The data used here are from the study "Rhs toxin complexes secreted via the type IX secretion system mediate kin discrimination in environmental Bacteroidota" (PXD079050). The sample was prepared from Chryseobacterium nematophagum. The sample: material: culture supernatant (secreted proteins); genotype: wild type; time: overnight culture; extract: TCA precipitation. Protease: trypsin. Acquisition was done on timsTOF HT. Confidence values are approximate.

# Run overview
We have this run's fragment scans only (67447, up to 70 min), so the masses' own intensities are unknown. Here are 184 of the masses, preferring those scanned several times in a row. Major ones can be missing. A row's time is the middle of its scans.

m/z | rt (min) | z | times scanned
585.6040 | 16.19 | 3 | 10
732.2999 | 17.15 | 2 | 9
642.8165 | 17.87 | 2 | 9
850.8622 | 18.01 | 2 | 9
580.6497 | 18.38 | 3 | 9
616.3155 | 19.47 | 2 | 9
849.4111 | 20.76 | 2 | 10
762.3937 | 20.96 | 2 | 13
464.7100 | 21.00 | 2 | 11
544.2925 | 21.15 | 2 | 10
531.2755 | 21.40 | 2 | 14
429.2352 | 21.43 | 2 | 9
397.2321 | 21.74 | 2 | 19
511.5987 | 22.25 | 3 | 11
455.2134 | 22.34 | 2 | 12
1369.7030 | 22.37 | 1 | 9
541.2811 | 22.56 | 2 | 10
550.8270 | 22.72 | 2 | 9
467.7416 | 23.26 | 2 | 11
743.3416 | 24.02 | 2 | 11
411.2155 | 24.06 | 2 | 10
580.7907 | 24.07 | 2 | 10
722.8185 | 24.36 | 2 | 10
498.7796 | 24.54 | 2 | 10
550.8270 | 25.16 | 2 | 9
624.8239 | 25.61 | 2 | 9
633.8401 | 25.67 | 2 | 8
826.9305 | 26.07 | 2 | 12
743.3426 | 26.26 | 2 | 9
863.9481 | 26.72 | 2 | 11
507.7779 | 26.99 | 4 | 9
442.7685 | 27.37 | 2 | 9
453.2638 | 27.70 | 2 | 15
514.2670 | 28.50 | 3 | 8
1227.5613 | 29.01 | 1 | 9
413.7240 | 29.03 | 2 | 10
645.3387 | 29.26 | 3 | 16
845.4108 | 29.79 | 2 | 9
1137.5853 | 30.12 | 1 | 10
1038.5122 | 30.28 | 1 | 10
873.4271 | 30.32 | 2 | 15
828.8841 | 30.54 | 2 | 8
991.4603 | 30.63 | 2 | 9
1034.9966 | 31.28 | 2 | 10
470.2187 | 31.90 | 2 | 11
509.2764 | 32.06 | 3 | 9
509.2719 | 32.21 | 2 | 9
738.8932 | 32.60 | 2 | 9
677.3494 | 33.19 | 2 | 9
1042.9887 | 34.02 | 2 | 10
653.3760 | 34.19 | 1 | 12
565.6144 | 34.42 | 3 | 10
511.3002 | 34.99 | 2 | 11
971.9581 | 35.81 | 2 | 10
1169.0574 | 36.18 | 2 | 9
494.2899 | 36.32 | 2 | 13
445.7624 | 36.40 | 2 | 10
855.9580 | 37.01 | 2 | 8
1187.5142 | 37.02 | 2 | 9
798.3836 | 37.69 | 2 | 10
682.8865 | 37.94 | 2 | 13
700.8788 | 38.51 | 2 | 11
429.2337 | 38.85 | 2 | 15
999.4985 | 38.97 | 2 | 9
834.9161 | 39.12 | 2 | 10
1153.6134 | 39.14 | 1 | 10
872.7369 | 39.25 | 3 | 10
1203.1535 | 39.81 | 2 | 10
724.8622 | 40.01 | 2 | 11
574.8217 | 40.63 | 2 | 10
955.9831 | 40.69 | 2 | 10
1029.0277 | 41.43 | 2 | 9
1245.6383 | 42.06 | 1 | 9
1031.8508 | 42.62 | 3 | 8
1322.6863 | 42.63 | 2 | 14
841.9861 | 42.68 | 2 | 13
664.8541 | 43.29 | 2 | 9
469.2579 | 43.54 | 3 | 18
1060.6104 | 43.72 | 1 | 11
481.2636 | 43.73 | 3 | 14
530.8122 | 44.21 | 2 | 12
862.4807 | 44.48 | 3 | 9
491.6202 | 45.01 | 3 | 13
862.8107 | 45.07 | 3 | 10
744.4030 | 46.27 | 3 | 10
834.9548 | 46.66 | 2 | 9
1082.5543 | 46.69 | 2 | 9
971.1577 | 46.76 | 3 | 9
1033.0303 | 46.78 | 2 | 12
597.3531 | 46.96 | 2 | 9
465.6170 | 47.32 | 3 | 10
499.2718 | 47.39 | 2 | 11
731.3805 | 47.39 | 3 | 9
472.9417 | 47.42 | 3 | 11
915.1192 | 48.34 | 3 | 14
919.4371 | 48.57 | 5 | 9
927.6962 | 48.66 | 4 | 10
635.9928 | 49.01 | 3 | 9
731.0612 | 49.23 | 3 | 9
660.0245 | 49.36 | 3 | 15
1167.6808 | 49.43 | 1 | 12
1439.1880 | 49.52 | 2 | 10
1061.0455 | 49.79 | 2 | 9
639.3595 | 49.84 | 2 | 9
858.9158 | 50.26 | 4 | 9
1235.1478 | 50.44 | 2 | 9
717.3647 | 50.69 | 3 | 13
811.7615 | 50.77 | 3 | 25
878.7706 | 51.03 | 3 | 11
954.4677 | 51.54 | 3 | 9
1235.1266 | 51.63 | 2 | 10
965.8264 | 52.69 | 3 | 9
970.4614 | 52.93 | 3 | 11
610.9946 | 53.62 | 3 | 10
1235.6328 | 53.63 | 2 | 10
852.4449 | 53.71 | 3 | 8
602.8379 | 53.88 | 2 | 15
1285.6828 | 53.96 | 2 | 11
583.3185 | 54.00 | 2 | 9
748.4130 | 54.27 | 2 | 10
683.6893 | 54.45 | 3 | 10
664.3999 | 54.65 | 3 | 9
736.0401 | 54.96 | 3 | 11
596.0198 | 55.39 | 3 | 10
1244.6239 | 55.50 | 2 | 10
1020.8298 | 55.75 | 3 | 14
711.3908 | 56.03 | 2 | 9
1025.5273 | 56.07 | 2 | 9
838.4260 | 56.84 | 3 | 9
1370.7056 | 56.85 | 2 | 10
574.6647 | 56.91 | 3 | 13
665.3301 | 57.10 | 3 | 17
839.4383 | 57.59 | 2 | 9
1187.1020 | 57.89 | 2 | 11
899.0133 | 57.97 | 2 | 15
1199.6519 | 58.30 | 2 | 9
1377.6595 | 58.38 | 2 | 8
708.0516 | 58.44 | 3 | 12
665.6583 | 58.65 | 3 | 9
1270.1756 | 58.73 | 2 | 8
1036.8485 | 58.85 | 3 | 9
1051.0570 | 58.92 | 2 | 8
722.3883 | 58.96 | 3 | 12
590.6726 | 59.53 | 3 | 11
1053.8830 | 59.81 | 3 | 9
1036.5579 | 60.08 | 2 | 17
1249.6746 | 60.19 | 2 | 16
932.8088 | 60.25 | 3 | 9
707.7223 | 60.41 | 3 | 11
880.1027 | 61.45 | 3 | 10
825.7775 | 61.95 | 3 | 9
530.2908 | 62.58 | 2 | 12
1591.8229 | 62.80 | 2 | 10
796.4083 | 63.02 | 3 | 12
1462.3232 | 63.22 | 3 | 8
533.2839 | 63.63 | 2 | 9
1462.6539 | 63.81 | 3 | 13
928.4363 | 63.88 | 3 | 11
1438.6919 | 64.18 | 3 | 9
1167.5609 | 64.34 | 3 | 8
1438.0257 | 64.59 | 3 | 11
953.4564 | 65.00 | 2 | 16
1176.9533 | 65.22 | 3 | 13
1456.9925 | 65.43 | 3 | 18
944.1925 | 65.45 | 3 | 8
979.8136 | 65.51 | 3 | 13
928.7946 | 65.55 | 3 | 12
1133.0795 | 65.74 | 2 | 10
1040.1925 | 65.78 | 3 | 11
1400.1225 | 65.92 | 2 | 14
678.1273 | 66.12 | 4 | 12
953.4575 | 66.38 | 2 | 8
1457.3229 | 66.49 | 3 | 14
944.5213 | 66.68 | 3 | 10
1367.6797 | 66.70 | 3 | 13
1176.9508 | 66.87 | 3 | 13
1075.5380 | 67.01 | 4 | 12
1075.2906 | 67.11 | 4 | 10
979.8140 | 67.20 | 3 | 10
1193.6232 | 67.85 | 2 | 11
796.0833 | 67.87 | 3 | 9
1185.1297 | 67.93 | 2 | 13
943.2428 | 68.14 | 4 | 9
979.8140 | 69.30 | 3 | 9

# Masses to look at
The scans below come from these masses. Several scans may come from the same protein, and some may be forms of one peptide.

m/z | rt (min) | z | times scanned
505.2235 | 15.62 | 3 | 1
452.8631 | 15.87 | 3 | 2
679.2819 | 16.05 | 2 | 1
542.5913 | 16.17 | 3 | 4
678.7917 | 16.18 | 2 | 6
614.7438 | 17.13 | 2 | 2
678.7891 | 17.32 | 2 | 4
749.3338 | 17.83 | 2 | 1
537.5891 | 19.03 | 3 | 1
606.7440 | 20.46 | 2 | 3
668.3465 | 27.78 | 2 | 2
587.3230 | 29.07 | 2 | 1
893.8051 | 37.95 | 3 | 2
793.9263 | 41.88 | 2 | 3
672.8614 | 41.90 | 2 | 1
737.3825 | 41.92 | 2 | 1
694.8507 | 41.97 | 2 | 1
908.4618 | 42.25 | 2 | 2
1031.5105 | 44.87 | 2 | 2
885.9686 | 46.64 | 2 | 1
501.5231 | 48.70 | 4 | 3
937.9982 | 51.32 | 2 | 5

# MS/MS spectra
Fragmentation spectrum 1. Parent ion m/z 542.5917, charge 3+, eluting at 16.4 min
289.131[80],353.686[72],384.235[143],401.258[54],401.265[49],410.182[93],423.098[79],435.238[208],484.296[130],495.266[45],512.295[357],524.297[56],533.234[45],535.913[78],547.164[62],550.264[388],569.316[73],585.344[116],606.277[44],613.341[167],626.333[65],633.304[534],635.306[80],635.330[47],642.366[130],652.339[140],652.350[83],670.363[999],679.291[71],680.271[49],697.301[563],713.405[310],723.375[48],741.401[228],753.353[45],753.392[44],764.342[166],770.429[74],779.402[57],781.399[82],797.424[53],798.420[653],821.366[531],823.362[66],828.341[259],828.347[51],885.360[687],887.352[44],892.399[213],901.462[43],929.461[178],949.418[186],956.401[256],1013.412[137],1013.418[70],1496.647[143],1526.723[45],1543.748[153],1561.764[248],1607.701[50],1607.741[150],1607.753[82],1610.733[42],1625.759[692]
Rank 1: LRNQTGAGMM(+15.99)DC(+57.02)KK, 0.99
Source protein: Elongation factor Ts (tsf, A0A3M7L7Q4)
Labelled peaks: b6 670.363, p 1625.759, y7 885.360, b8 798.420, y5 697.301, y5-64 633.304, y7-64 821.366, y4 550.264, b4 512.295, a7 713.405, y6 828.341, y8 956.401, b7 741.401, y8-64 892.399, y3 435.238, y9-64 949.418, b9 929.461, b5 613.341, y6-64 764.342, b3 384.235, a4 484.296, a6 642.366, a5 585.344, b6-18 652.350, b8-17 781.399, int(C(+57.02)K) 289.131, int(M(+15.99)DC(+57.02)) 423.098, a8 770.429, y5-18 679.291, y9 1013.418, y5-17 680.271, b4-17 495.266, y4-17 533.234, a9 901.462

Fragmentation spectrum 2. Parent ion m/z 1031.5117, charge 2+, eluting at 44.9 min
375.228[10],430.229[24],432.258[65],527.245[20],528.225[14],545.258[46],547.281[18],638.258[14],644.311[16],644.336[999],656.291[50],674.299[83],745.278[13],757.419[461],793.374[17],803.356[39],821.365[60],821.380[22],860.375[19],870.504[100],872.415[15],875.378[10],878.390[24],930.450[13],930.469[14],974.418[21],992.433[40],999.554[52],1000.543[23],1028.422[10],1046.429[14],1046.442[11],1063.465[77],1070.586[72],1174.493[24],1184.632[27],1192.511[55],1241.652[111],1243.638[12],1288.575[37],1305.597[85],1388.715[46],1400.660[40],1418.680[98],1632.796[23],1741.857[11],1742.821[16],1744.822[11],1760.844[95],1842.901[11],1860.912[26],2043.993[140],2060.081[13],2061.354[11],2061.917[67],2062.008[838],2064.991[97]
Rank 1: TTVQDEFGNAEILPDGTVR, 0.99
Source protein: DUF3575 domain-containing protein (D1632_06655, A0A3M7LAU5)
Labelled peaks: y6 644.336, p 2062.008, y7 757.419, y12 1241.652, y8 870.504, b13 1418.680, y16 1760.844, b12 1305.597, b6 674.299, b10 1063.465, y10 1070.586, y4 432.258, b7 821.365, b11 1192.511, y9 999.554, b6-18 656.291, y13 1388.715, b5 545.258, b13-18 1400.660, b9 992.433, b7-18 803.356, b12-17 1288.575, y11 1184.632, b4 430.229, b11-18 1174.493, b8 878.390, y15 1632.796, b9-18 974.418, b5-18 527.245, b8-18 860.375, y5 547.281, a7 793.374, y16-18 1742.821, y16-17^2+ 872.415, b5-17 528.225, y17^2+ 930.469, b10-17 1046.442, y17-17 1842.901

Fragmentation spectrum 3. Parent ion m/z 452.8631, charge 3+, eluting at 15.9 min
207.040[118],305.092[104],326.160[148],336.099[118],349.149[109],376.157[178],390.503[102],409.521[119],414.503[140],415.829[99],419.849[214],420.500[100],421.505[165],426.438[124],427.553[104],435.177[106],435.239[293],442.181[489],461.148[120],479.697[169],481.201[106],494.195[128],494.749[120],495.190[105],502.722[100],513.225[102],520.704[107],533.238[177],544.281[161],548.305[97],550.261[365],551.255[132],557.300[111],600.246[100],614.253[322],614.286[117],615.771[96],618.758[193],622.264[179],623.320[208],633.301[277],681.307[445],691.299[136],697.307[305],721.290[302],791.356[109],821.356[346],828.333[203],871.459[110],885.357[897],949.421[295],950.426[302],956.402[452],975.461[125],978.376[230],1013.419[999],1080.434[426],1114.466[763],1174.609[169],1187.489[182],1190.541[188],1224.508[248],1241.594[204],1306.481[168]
Rank 1: NQTGAGMM(+15.99)DC(+57.02)KK, 0.50; else NQTGAGM(+15.99)MDC(+57.02)KK, 0.50
Source protein: Elongation factor Ts (tsf, A0A3M7L7Q4)
Labelled peaks, taking the likeliest candidate: y9 1013.419, y7 885.357, y10 1114.466, y8 956.402, y4 550.261, y7-64 821.356, y5 697.307, y9-64 isotope 950.426, y9-64 949.421, y3 435.239, y5-64 633.301, y11-18 1224.508, y6 828.333, y4-17 533.238, y5^2+ 349.149

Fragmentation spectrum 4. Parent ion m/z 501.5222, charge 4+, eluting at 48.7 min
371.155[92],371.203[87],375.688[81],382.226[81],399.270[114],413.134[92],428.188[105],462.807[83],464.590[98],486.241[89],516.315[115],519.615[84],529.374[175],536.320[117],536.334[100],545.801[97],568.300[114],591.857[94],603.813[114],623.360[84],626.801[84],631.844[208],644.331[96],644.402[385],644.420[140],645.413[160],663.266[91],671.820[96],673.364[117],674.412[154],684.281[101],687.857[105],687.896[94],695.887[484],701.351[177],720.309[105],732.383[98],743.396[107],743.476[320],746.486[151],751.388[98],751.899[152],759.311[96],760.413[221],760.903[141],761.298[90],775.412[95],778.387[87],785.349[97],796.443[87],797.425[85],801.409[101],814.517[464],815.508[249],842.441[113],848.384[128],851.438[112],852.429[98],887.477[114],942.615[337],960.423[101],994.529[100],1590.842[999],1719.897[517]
Rank 1: ALVEAEGDFEKAVDILRK, 0.99
Source protein: Elongation factor Ts (tsf, A0A3M7L7Q4)
Labelled peaks: y14 1590.842, y15 1719.897, y12^2+ 695.887, y7 814.517, y5 644.402, y8 942.615, y6 743.476, y13^2+ 760.413, y4 529.374, y13-17^2+ 751.899, y3-17 399.270, b16-17^2+ 842.441, y15-18^2+ 851.438, y9^2+ 536.334, b13-17^2+ 671.820, y8-18^2+ 462.807

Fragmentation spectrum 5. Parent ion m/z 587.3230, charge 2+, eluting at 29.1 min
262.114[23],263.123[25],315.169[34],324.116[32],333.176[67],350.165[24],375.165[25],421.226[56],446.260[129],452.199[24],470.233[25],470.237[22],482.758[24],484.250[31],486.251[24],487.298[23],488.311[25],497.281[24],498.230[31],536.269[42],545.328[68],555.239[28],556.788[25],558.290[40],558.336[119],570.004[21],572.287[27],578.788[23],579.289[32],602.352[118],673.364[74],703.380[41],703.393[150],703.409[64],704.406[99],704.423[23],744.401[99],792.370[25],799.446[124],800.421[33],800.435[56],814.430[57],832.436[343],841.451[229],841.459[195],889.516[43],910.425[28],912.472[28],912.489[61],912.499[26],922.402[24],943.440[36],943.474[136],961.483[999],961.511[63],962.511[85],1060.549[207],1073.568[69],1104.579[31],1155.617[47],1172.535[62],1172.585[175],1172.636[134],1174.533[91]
Rank 1: LVEQ(+0.98)TGVIGEK, 0.99
Source protein: Elongation factor Ts (tsf, A0A3M7L7Q4)
Labelled peaks: y9 961.483, y8 832.436, y10 1060.549, b8 841.459, y7 703.393, y9-18 943.474, y4 446.260, y6 602.352, y5 545.328, y3 333.176, y8-18 814.430, y3-18 315.169, b5 572.287

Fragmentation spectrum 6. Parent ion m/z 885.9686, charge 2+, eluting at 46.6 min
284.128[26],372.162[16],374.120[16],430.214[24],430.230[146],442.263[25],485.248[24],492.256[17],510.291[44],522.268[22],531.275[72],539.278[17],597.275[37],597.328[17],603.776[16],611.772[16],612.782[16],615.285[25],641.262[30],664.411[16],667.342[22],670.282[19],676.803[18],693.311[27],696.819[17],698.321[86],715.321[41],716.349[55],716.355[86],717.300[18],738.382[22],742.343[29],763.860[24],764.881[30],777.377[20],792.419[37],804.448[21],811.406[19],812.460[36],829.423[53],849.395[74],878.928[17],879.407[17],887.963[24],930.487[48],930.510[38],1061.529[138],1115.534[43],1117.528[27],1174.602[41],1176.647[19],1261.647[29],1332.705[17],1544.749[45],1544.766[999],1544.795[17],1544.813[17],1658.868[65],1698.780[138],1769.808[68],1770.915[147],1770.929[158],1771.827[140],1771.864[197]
Rank 1: LLPDASLMTINATPEGK, 0.99
Source protein: Biopolymer transporter ExbD (D1631_17610, A0A3M7L7W5)
Labelled peaks: y15 1544.766, p 1770.929, y4 430.230, y10 1061.529, y7 716.355, y5 531.275, y16^2+ 829.423, y9 930.487, b5 510.291, y11 1174.602, y12 1261.647, y10-18^2+ 522.268, b6 597.328, y13 1332.705

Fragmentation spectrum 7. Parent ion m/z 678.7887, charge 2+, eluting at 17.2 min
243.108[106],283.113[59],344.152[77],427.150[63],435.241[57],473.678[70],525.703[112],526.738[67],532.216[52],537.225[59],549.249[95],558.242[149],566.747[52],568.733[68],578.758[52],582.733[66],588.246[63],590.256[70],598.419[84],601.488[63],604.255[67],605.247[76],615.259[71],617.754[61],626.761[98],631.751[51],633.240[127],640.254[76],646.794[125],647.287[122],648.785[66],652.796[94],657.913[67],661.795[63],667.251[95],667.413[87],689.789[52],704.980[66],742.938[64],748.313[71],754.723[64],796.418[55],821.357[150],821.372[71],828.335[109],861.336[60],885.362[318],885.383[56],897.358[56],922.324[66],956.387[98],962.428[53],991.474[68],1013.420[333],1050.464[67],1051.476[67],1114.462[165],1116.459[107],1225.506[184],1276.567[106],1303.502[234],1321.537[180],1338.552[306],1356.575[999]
Against scan 1, this peptide measures about 269.19 Da lighter. Shared peaks include that scan's y3, y6, y7, y8 and y9. Moved by the same mass: scan 1's b4 to 243.108 (b2 here), b5 to 344.152 (b3 here).
Rank 1: NQTGAGMM(+15.99)DC(+57.02)KK, 0.55; else NQTGAGM(+15.99)MDC(+57.02)KK, 0.45
Source protein: Elongation factor Ts (tsf, A0A3M7L7Q4)
Labelled peaks, taking the likeliest candidate: y9 1013.420, y7 885.362, y11-17 1225.506, y10 1114.462, y7-64 821.357, y6 828.335, b2 243.108, y8 956.387, b3 344.152, y10-64 1050.464, y10-64 isotope 1051.476, b9 922.324, y3 435.241

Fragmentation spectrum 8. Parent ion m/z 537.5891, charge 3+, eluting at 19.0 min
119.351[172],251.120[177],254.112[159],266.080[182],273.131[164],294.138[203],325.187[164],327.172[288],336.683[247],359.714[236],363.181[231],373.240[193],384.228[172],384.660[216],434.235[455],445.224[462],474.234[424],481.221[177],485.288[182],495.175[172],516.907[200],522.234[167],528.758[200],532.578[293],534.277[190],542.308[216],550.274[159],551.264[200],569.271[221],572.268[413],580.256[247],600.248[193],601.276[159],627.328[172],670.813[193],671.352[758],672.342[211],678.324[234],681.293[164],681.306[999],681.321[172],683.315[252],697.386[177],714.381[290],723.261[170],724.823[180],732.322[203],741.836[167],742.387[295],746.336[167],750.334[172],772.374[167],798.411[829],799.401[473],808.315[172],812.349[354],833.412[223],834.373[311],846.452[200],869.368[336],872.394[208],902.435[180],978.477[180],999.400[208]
Rank 1: LRN(+0.98)QTGAGMMDC(+57.02)KK, 0.15; else LRNQ(+0.98)TGAGMMDC(+57.02)KK, 0.15
Source protein: Elongation factor Ts (tsf, A0A3M7L7Q4), if the peptide is right
Labelled peaks, taking the likeliest candidate: y5 681.306, b6 671.352, b8 799.401, y6 812.349, y7 869.368, b7 742.387, b6-18^2+ 327.172, b11-17^2+ 580.256, b7-17^2+ 363.181, b10-18^2+ 522.234, y4 550.274

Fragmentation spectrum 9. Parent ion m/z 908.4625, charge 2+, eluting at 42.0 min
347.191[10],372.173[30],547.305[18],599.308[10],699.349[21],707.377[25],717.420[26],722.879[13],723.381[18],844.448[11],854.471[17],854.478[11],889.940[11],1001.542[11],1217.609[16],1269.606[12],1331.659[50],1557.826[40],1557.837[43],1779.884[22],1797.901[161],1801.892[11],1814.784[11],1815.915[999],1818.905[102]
Rank 1: EELLNTDFHGITVAEK, 0.90
Source protein: Elongation factor Ts (tsf, A0A3M7L7Q4)
Labelled peaks: p 1815.915, y12 1331.659, y14 1557.826, b3 372.173, y7 717.420, y13^2+ isotope 723.381, y5 547.305, y8 854.471, y11 1217.609, y13^2+ 722.879, b11 1269.606, y9 1001.542, b5 599.308, y3 347.191

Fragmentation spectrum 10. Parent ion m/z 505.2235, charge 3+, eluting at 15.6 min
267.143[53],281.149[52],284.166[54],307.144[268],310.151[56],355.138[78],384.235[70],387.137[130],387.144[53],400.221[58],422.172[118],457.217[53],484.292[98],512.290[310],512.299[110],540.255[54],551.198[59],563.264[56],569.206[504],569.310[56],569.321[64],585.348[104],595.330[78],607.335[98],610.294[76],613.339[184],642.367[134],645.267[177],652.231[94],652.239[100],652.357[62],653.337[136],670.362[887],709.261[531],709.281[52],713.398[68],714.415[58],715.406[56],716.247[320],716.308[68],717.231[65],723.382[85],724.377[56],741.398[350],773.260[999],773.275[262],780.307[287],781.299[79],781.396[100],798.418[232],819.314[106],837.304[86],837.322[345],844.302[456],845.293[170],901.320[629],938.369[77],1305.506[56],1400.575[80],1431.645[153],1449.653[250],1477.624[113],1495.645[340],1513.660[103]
Relative to scan 1, this peptide measures about 112.10 Da lighter. Shared peaks include that scan's b3, b4, b5, b6, b7 and b8. Shifted by that mass: scan 1's y6 to 716.247 (y5 here), y7 to 773.260 (y6 here), y8 to 844.302 (y7 here), y9 to 901.320 (y8 here).
Rank 1: LRNQTGAGM(+15.99)M(+15.99)DC(+57.02)K, 0.99
Source protein: Elongation factor Ts (tsf, A0A3M7L7Q4)
Labelled peaks: y6 773.260, b6 670.362, y8 901.320, y6-64 709.261, y4 569.206, y7 844.302, b7 741.398, y8-64 837.322, y5 716.247, b4 512.290, y7-64 780.307, y2 307.144, b8 798.418, b5 613.339, b6-17 653.337, a6 642.367, y6^2+ 387.137, y3 422.172, a5 585.348, p 1513.660, y5-64 652.239, b8-17 781.396, b7-18 723.382, y12 1400.575, y6-64^2+ 355.138, b5-18 595.330, y9-64 938.369, b3 384.235, b6-18 652.357, y4-18 551.198, b7-17 724.377

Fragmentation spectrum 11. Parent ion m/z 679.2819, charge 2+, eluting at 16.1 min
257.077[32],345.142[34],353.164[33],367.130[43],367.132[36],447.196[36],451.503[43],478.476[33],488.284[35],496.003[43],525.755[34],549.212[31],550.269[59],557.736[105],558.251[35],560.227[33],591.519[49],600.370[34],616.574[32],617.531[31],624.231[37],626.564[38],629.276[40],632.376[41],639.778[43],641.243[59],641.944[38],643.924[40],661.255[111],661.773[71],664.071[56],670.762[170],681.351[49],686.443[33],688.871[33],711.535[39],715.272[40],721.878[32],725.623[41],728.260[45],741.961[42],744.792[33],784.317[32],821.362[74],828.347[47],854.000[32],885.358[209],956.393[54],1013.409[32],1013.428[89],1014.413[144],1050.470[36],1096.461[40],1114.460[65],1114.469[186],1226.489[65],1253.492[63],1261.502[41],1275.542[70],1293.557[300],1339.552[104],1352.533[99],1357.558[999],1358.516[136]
Compared with scan 1, this peptide measures about 268.20 Da lighter. The peaks in common include that scan's y4, y6, y7, y8 and y9. Shifted by that mass: scan 1's b5 to 345.142 (b3 here), b9 to 661.255 (b7 here).
Rank 1: NQ(+0.98)TGAGMM(+15.99)DC(+57.02)KK, 0.60; else N(+0.98)QTGAGMM(+15.99)DC(+57.02)KK, 0.30; else N(+0.98)QTGAGM(+15.99)MDC(+57.02)KK, 0.05
Source protein: Elongation factor Ts (tsf, A0A3M7L7Q4)
Labelled peaks, taking the likeliest candidate: p 1357.558, y7 885.358, y10 1114.469, p-17^2+ 670.762, b7 661.255, y10^2+ 557.736, y9 1013.428, y7-64 821.362, y11-17 1226.489, y4 550.269, y8 956.393, y6 828.347, y10-18 1096.461, y10-64 1050.470, b3 345.142

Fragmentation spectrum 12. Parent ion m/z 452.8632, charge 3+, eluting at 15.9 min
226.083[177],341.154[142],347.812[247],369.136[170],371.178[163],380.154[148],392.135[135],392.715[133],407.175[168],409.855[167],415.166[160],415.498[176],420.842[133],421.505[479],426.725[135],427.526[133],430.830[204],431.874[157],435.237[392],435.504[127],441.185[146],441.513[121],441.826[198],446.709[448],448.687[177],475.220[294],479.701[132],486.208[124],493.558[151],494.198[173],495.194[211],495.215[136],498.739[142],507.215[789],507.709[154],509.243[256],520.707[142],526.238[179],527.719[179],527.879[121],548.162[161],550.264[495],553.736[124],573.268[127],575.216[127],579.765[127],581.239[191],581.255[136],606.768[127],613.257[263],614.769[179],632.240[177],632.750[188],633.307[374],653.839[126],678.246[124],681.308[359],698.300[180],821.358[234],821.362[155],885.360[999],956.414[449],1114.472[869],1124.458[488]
Against scan 1, this peptide measures about 269.19 Da lighter. Recurring here: scan 1's y3, y4, y7 and y8.
Rank 1: NQTGAGM(+15.99)MDC(+57.02)KK, 0.98
Source protein: Elongation factor Ts (tsf, A0A3M7L7Q4)
Labelled peaks: y7 885.360, y10 1114.472, y9^2+ 507.215, y4 550.264, y8 956.414, y3 435.237, y5 681.308, y11-17^2+ 613.257, b2-17 226.083, y7-64 821.362, y5^2+ 341.154

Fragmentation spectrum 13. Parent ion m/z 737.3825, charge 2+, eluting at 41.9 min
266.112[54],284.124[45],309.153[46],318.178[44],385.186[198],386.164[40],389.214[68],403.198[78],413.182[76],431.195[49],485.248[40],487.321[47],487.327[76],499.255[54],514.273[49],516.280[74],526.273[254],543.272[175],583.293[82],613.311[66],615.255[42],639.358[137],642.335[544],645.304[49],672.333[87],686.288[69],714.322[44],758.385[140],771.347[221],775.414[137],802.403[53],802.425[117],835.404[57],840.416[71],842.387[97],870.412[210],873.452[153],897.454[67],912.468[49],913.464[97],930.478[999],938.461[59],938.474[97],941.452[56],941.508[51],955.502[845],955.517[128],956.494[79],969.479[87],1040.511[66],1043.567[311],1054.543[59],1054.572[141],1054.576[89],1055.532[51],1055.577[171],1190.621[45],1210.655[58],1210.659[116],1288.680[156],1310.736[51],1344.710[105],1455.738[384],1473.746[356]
Rank 1: EGPFLGAYIHAGNK, 0.99
Source protein: Elongation factor Ts (tsf, A0A3M7L7Q4)
Labelled peaks: y9 930.478, p 1473.746, y10 1043.567, y5 526.273, b10^2+ 543.272, y8 873.452, y6 639.358, y7 802.425, y13 1344.710, y9-17 913.464, b7 672.333, b6-18 583.293, a4 403.198, b4-18 413.182, y4 389.214, b8 835.404, b3-18 266.112, b4 431.195, y11 1190.621, b3 284.124, y3 318.178, int(AYIH) 485.248

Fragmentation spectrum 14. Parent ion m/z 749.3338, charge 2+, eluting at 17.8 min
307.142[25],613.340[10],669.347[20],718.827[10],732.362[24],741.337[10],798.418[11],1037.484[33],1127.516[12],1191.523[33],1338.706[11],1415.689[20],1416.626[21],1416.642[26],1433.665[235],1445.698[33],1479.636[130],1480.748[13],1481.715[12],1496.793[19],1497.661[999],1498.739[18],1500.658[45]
Against scan 10, this peptide measures about 16.00 Da lighter. Recurring here: scan 10's b5, b8 and y2.
Rank 1: LRNQTGAGMM(+15.99)DC(+57.02)K, 0.55; else LRNQTGAGM(+15.99)MDC(+57.02)K, 0.35
Source protein: Elongation factor Ts (tsf, A0A3M7L7Q4)
Labelled peaks, taking the likeliest candidate: p 1497.661, b11 1191.523, y2 307.142, b8 798.418, b5 613.340

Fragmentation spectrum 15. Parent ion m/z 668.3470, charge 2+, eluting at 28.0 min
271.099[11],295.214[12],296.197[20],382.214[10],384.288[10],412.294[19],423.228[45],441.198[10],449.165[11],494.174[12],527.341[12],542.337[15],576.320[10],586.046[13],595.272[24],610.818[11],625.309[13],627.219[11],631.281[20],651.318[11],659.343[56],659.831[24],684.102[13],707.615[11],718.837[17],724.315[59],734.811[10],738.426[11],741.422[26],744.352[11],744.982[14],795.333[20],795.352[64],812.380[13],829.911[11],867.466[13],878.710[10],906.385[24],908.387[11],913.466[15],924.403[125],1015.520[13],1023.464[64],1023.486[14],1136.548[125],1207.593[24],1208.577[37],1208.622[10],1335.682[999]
Rank 1: KALVEAEGDFEK, 0.99
Source protein: Elongation factor Ts (tsf, A0A3M7L7Q4)
Labelled peaks: p 1335.682, y10 1136.548, y8 924.403, y7 795.352, y9 1023.464, y6 724.315, p-18^2+ 659.343, y3 423.228, b7 741.422, y5 595.272, y11 1207.593, p-17^2+ 659.831, y8-18 906.385, b3-17 296.197, b4 412.294, b9 913.466, b3-18 295.214, int(EGDF) 449.165

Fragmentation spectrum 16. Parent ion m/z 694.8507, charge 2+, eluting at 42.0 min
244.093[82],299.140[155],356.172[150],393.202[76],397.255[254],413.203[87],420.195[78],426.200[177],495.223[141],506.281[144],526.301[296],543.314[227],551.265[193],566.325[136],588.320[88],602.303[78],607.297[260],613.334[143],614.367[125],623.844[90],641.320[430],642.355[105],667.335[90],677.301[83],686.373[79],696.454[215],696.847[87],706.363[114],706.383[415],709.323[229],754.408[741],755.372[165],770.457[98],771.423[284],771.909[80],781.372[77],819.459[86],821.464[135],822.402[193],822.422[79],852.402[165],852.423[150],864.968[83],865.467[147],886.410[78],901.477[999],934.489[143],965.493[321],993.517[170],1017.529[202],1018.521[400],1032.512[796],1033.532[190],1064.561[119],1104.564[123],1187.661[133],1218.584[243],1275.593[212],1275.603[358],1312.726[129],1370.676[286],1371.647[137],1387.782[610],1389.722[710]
Rank 1: GFAFIAGIDTGYR with an M+1 precursor, 0.45
Source protein: DUF3575 domain-containing protein (D1632_06655, A0A3M7LAU5), if the peptide is right
Labelled peaks: b11-18 1032.512, y9 965.493, b10 993.517, y8 852.423, y6-18 706.363, y7 781.372

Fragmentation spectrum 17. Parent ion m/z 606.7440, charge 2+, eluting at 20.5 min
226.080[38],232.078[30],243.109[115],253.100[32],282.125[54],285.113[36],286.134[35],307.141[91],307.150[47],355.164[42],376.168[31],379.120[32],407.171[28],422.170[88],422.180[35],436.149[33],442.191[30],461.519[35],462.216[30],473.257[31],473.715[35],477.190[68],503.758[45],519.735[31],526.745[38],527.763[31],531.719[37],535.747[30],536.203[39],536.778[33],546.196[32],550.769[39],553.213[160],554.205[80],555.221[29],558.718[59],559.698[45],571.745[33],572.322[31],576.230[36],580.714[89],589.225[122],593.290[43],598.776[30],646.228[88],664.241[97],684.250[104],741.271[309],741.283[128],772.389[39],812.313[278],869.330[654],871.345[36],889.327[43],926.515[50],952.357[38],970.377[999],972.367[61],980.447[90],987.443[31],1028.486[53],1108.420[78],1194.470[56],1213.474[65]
Relative to scan 12, this peptide measures about 144.09 Da lighter. Moved by the same mass: that scan's y7 to 741.271 (y6 here), y8 to 812.313 (y7 here), y10 to 970.377 (y9 here).
Rank 1: NQTGAGMMDC(+57.02)K, 0.99
Source protein: Elongation factor Ts (tsf, A0A3M7L7Q4)
Labelled peaks: y9 970.377, y8 869.330, y6 741.271, y7 812.313, y4 553.213, b2 243.109, y5 684.250, y2 307.141, y3 422.170, b2-17 226.080

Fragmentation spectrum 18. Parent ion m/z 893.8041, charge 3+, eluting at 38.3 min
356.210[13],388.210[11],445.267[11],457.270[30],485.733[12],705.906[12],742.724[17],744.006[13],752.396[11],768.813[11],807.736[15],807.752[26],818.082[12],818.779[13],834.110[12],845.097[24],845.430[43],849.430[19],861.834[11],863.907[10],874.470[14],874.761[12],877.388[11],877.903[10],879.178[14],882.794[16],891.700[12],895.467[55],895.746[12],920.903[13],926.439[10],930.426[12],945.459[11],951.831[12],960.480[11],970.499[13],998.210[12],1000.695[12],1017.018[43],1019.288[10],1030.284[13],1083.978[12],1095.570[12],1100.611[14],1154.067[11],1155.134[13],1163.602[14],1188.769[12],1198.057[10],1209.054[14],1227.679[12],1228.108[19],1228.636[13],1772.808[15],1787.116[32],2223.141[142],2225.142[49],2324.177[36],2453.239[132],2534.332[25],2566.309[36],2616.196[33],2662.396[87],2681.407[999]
Rank 1: unidentified

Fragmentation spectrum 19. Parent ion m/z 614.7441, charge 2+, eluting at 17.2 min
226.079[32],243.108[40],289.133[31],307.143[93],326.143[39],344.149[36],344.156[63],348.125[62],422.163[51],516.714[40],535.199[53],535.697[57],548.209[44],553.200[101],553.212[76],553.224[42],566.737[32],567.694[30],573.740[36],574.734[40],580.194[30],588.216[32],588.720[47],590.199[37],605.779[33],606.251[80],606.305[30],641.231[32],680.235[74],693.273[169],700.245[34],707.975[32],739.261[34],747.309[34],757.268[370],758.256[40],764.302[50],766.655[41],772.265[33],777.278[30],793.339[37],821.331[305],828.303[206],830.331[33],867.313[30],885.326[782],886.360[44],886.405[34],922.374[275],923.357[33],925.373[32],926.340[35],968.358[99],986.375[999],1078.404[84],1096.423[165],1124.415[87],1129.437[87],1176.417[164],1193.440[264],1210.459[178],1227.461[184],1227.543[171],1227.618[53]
Relative to scan 17, the neutral mass is about 16.00 Da heavier. The peaks in common include scan 17's b2, y2 and y4. Moved by the same mass: scan 17's y5 to 700.245, y6 to 757.268, y7 to 828.303, y8 to 885.326, y9 to 986.375.
Rank 1: NQTGAGM(+15.99)MDC(+57.02)K, 0.98
Source protein: Elongation factor Ts (tsf, A0A3M7L7Q4)
Labelled peaks: y9 986.375, y8 885.326, y6 757.268, y8-64 821.331, y9-64 922.374, y7 828.303, y6-64 693.273, y10-18 1096.423, y9-18 968.358, y2 307.143, y4 553.212, b3 344.156, y4-18 535.199, y7-64 764.302, b2 243.108, b3-18 326.143, y5 700.245, y6-18 739.261, b2-17 226.079, y2-18 289.133, y8-18 867.313

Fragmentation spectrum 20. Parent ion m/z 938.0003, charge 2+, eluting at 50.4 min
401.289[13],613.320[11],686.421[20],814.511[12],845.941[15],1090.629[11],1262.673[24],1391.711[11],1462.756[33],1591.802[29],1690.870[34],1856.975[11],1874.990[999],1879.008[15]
Rank 1: ALVEAEGDFEKAVDILR, 0.99
Source protein: Elongation factor Ts (tsf, A0A3M7L7Q4)
Labelled peaks: p 1874.990, y15 1690.870, y13 1462.756, y14 1591.802, y11 1262.673, y6 686.421, y15^2+ 845.941, y3 401.289, y7 814.511, y9 1090.629, b6 613.320, y12 1391.711

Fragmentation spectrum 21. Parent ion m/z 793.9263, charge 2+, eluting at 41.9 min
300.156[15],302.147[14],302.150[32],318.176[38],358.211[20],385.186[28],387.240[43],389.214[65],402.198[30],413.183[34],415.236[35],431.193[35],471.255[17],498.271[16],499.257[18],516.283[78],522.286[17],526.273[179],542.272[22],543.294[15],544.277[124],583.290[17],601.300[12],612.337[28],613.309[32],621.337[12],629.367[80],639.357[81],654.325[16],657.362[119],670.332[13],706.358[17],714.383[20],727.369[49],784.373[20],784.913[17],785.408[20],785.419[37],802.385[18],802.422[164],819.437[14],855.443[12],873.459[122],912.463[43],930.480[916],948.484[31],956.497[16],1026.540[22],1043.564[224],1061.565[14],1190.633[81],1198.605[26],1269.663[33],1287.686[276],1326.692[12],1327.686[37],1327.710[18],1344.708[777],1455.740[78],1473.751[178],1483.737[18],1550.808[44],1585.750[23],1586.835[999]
Compared with scan 13, the neutral mass is about 113.09 Da heavier. The peaks in common include scan 13's y5, y6, y7, y8, y9, y10, y11 and y13. Shifted by that mass: that scan's b4 to 544.277 (b5 here), b7 to 785.419 (b8 here), b8 to 948.484 (b9 here).
Rank 1: IEGPFLGAYIHAGNK, 0.99
Source protein: Elongation factor Ts (tsf, A0A3M7L7Q4)
Labelled peaks: p 1586.835, y9 930.480, y13 1344.708, y12 1287.686, y10 1043.564, y5 526.273, y14 1473.751, y7 802.422, b5 544.277, y8 873.459, b6 657.362, y6 639.357, y11 1190.633, a6 629.367, y14-18 1455.740, a5 516.283, y4 389.214, y3 318.176, y13-17 1327.686, b8 785.419, int(GPFL) 415.236, int(EGPF) 431.193, b12 1269.663, int(GPF) 302.150, b9 948.484, y10-17 1026.540, int(PFL) 358.211, b7 714.383, p-17^2+ 785.408, p-18^2+ 784.913, y10^2+ 522.286, b3 300.156, b10 1061.565, b13 1326.692

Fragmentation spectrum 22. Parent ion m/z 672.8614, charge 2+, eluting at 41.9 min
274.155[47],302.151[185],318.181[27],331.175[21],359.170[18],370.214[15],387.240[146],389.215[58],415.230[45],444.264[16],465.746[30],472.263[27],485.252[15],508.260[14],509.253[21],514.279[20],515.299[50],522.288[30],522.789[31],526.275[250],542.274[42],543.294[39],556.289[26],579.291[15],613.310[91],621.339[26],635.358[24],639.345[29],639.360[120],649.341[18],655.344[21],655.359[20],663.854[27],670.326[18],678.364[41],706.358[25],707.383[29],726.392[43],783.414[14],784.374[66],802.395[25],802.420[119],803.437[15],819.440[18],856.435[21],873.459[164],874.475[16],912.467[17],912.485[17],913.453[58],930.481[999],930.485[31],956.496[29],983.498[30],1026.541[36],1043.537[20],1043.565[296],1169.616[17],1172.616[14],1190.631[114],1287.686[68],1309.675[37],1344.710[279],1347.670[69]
Against scan 13, the neutral mass is about 129.04 Da lighter. The peaks in common include that scan's y4, y5, y6, y7, y8, y9, y10 and y11. Moved by the same mass: that scan's b4 to 302.151 (b3 here), b7 to 543.294 (b6 here), b8 to 706.358 (b7 here).
Rank 1: GPFLGAYIHAGNK, 0.99
Source protein: Elongation factor Ts (tsf, A0A3M7L7Q4)
Labelled peaks: y9 930.481, y10 1043.565, p 1344.710, y5 526.275, b3 302.151, y8 873.459, a4 387.240, y6 639.360, y7 802.420, y11 1190.631, y12 1287.686, y4 389.215, y9-17 913.453, a6 515.299, a3 274.155, b4 415.230, a7 678.364, b6 543.294, y10-17 1026.541, y10^2+ isotope 522.789, y9^2+ 465.746, y10^2+ 522.288, b9 956.496, p-18^2+ 663.854, y3 318.181, b5 472.263, b7 706.358, y5-17 509.253, y8-17 856.435, b10^2+ 514.279, b8 819.440, a5 444.264, int(AYIH) 485.252

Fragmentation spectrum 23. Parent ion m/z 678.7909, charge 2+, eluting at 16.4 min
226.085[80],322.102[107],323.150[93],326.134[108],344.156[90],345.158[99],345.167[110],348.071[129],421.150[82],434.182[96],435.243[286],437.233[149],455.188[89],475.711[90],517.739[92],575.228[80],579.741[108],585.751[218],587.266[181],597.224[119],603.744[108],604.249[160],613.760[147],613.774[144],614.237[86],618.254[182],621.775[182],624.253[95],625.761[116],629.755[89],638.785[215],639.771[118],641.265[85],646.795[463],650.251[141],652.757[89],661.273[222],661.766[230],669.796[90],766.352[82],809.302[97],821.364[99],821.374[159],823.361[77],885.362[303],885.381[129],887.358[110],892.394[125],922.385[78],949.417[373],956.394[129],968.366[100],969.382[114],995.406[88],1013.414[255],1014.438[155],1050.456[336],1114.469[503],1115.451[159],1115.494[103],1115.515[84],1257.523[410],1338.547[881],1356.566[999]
Same neutral mass as scan 12, at another charge. Recurring here: that scan's y3, y7, y8 and y10.
Rank 1: NQTGAGM(+15.99)MDC(+57.02)KK, 0.55; else NQTGAGMM(+15.99)DC(+57.02)KK, 0.40
Source protein: Elongation factor Ts (tsf, A0A3M7L7Q4)
Labelled peaks, taking the likeliest candidate: p 1356.566, y10 1114.469, y9-64 949.417, y7 885.362, y3 435.243, y9 1013.414, y11^2+ 621.775, y8 956.394, b11-17^2+ 597.224, y7-64 821.364, y7-18^2+ 434.182, b3 344.156, p-18^2+ 669.796, b5-17 455.188, y9-18 995.406, b2-17 226.085

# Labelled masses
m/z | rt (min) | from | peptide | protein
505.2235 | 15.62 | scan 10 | LRNQTGAGM(+15.99)M(+15.99)DC(+57.02)K | tsf
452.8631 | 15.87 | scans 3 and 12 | NQTGAGM(+15.99)MDC(+57.02)KK | tsf
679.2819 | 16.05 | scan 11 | NQ(+0.98)TGAGMM(+15.99)DC(+57.02)KK (site uncertain) | tsf
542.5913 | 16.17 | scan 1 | LRNQTGAGMM(+15.99)DC(+57.02)KK | tsf
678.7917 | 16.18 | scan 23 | NQTGAGM(+15.99)MDC(+57.02)KK (site uncertain) | tsf
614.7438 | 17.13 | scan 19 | NQTGAGM(+15.99)MDC(+57.02)K | tsf
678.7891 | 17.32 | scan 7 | NQTGAGMM(+15.99)DC(+57.02)KK (site uncertain) | tsf
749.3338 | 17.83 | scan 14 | LRNQTGAGMM(+15.99)DC(+57.02)K (site uncertain) | tsf
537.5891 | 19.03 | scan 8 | LRN(+0.98)QTGAGMMDC(+57.02)KK (only a guess) | tsf, if the peptide is right
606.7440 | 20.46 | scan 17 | NQTGAGMMDC(+57.02)K | tsf
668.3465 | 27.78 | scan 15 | KALVEAEGDFEK | tsf
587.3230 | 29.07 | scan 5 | LVEQ(+0.98)TGVIGEK | tsf
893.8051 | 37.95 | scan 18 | no label | -
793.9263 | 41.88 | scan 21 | IEGPFLGAYIHAGNK | tsf
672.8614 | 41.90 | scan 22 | GPFLGAYIHAGNK | tsf
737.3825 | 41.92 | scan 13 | EGPFLGAYIHAGNK | tsf
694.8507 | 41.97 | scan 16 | GFAFIAGIDTGYR with an M+1 precursor (only a guess) | DUF3575 domain-containing protein (A0A3M7LAU5), if the peptide is right
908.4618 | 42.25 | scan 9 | EELLNTDFHGITVAEK | tsf
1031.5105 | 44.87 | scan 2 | TTVQDEFGNAEILPDGTVR | DUF3575 domain-containing protein (A0A3M7LAU5)
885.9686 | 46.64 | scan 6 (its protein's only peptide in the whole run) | LLPDASLMTINATPEGK | Biopolymer transporter ExbD (A0A3M7L7W5) (rests on one peptide)
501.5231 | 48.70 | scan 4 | ALVEAEGDFEKAVDILRK | tsf
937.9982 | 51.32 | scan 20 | ALVEAEGDFEKAVDILR | tsf

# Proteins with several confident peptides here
- Scans 1, 3, 4, 5, 7, 9, 10, 11, 12, 13, 14, 15, 17, 19, 20, 21, 22 and 23: 12 peptides of Elongation factor Ts (tsf, A0A3M7L7Q4). These scans cover residues 12-43, 109-135 and 144-158 of its 273 residues. Scan 8 may belong here too.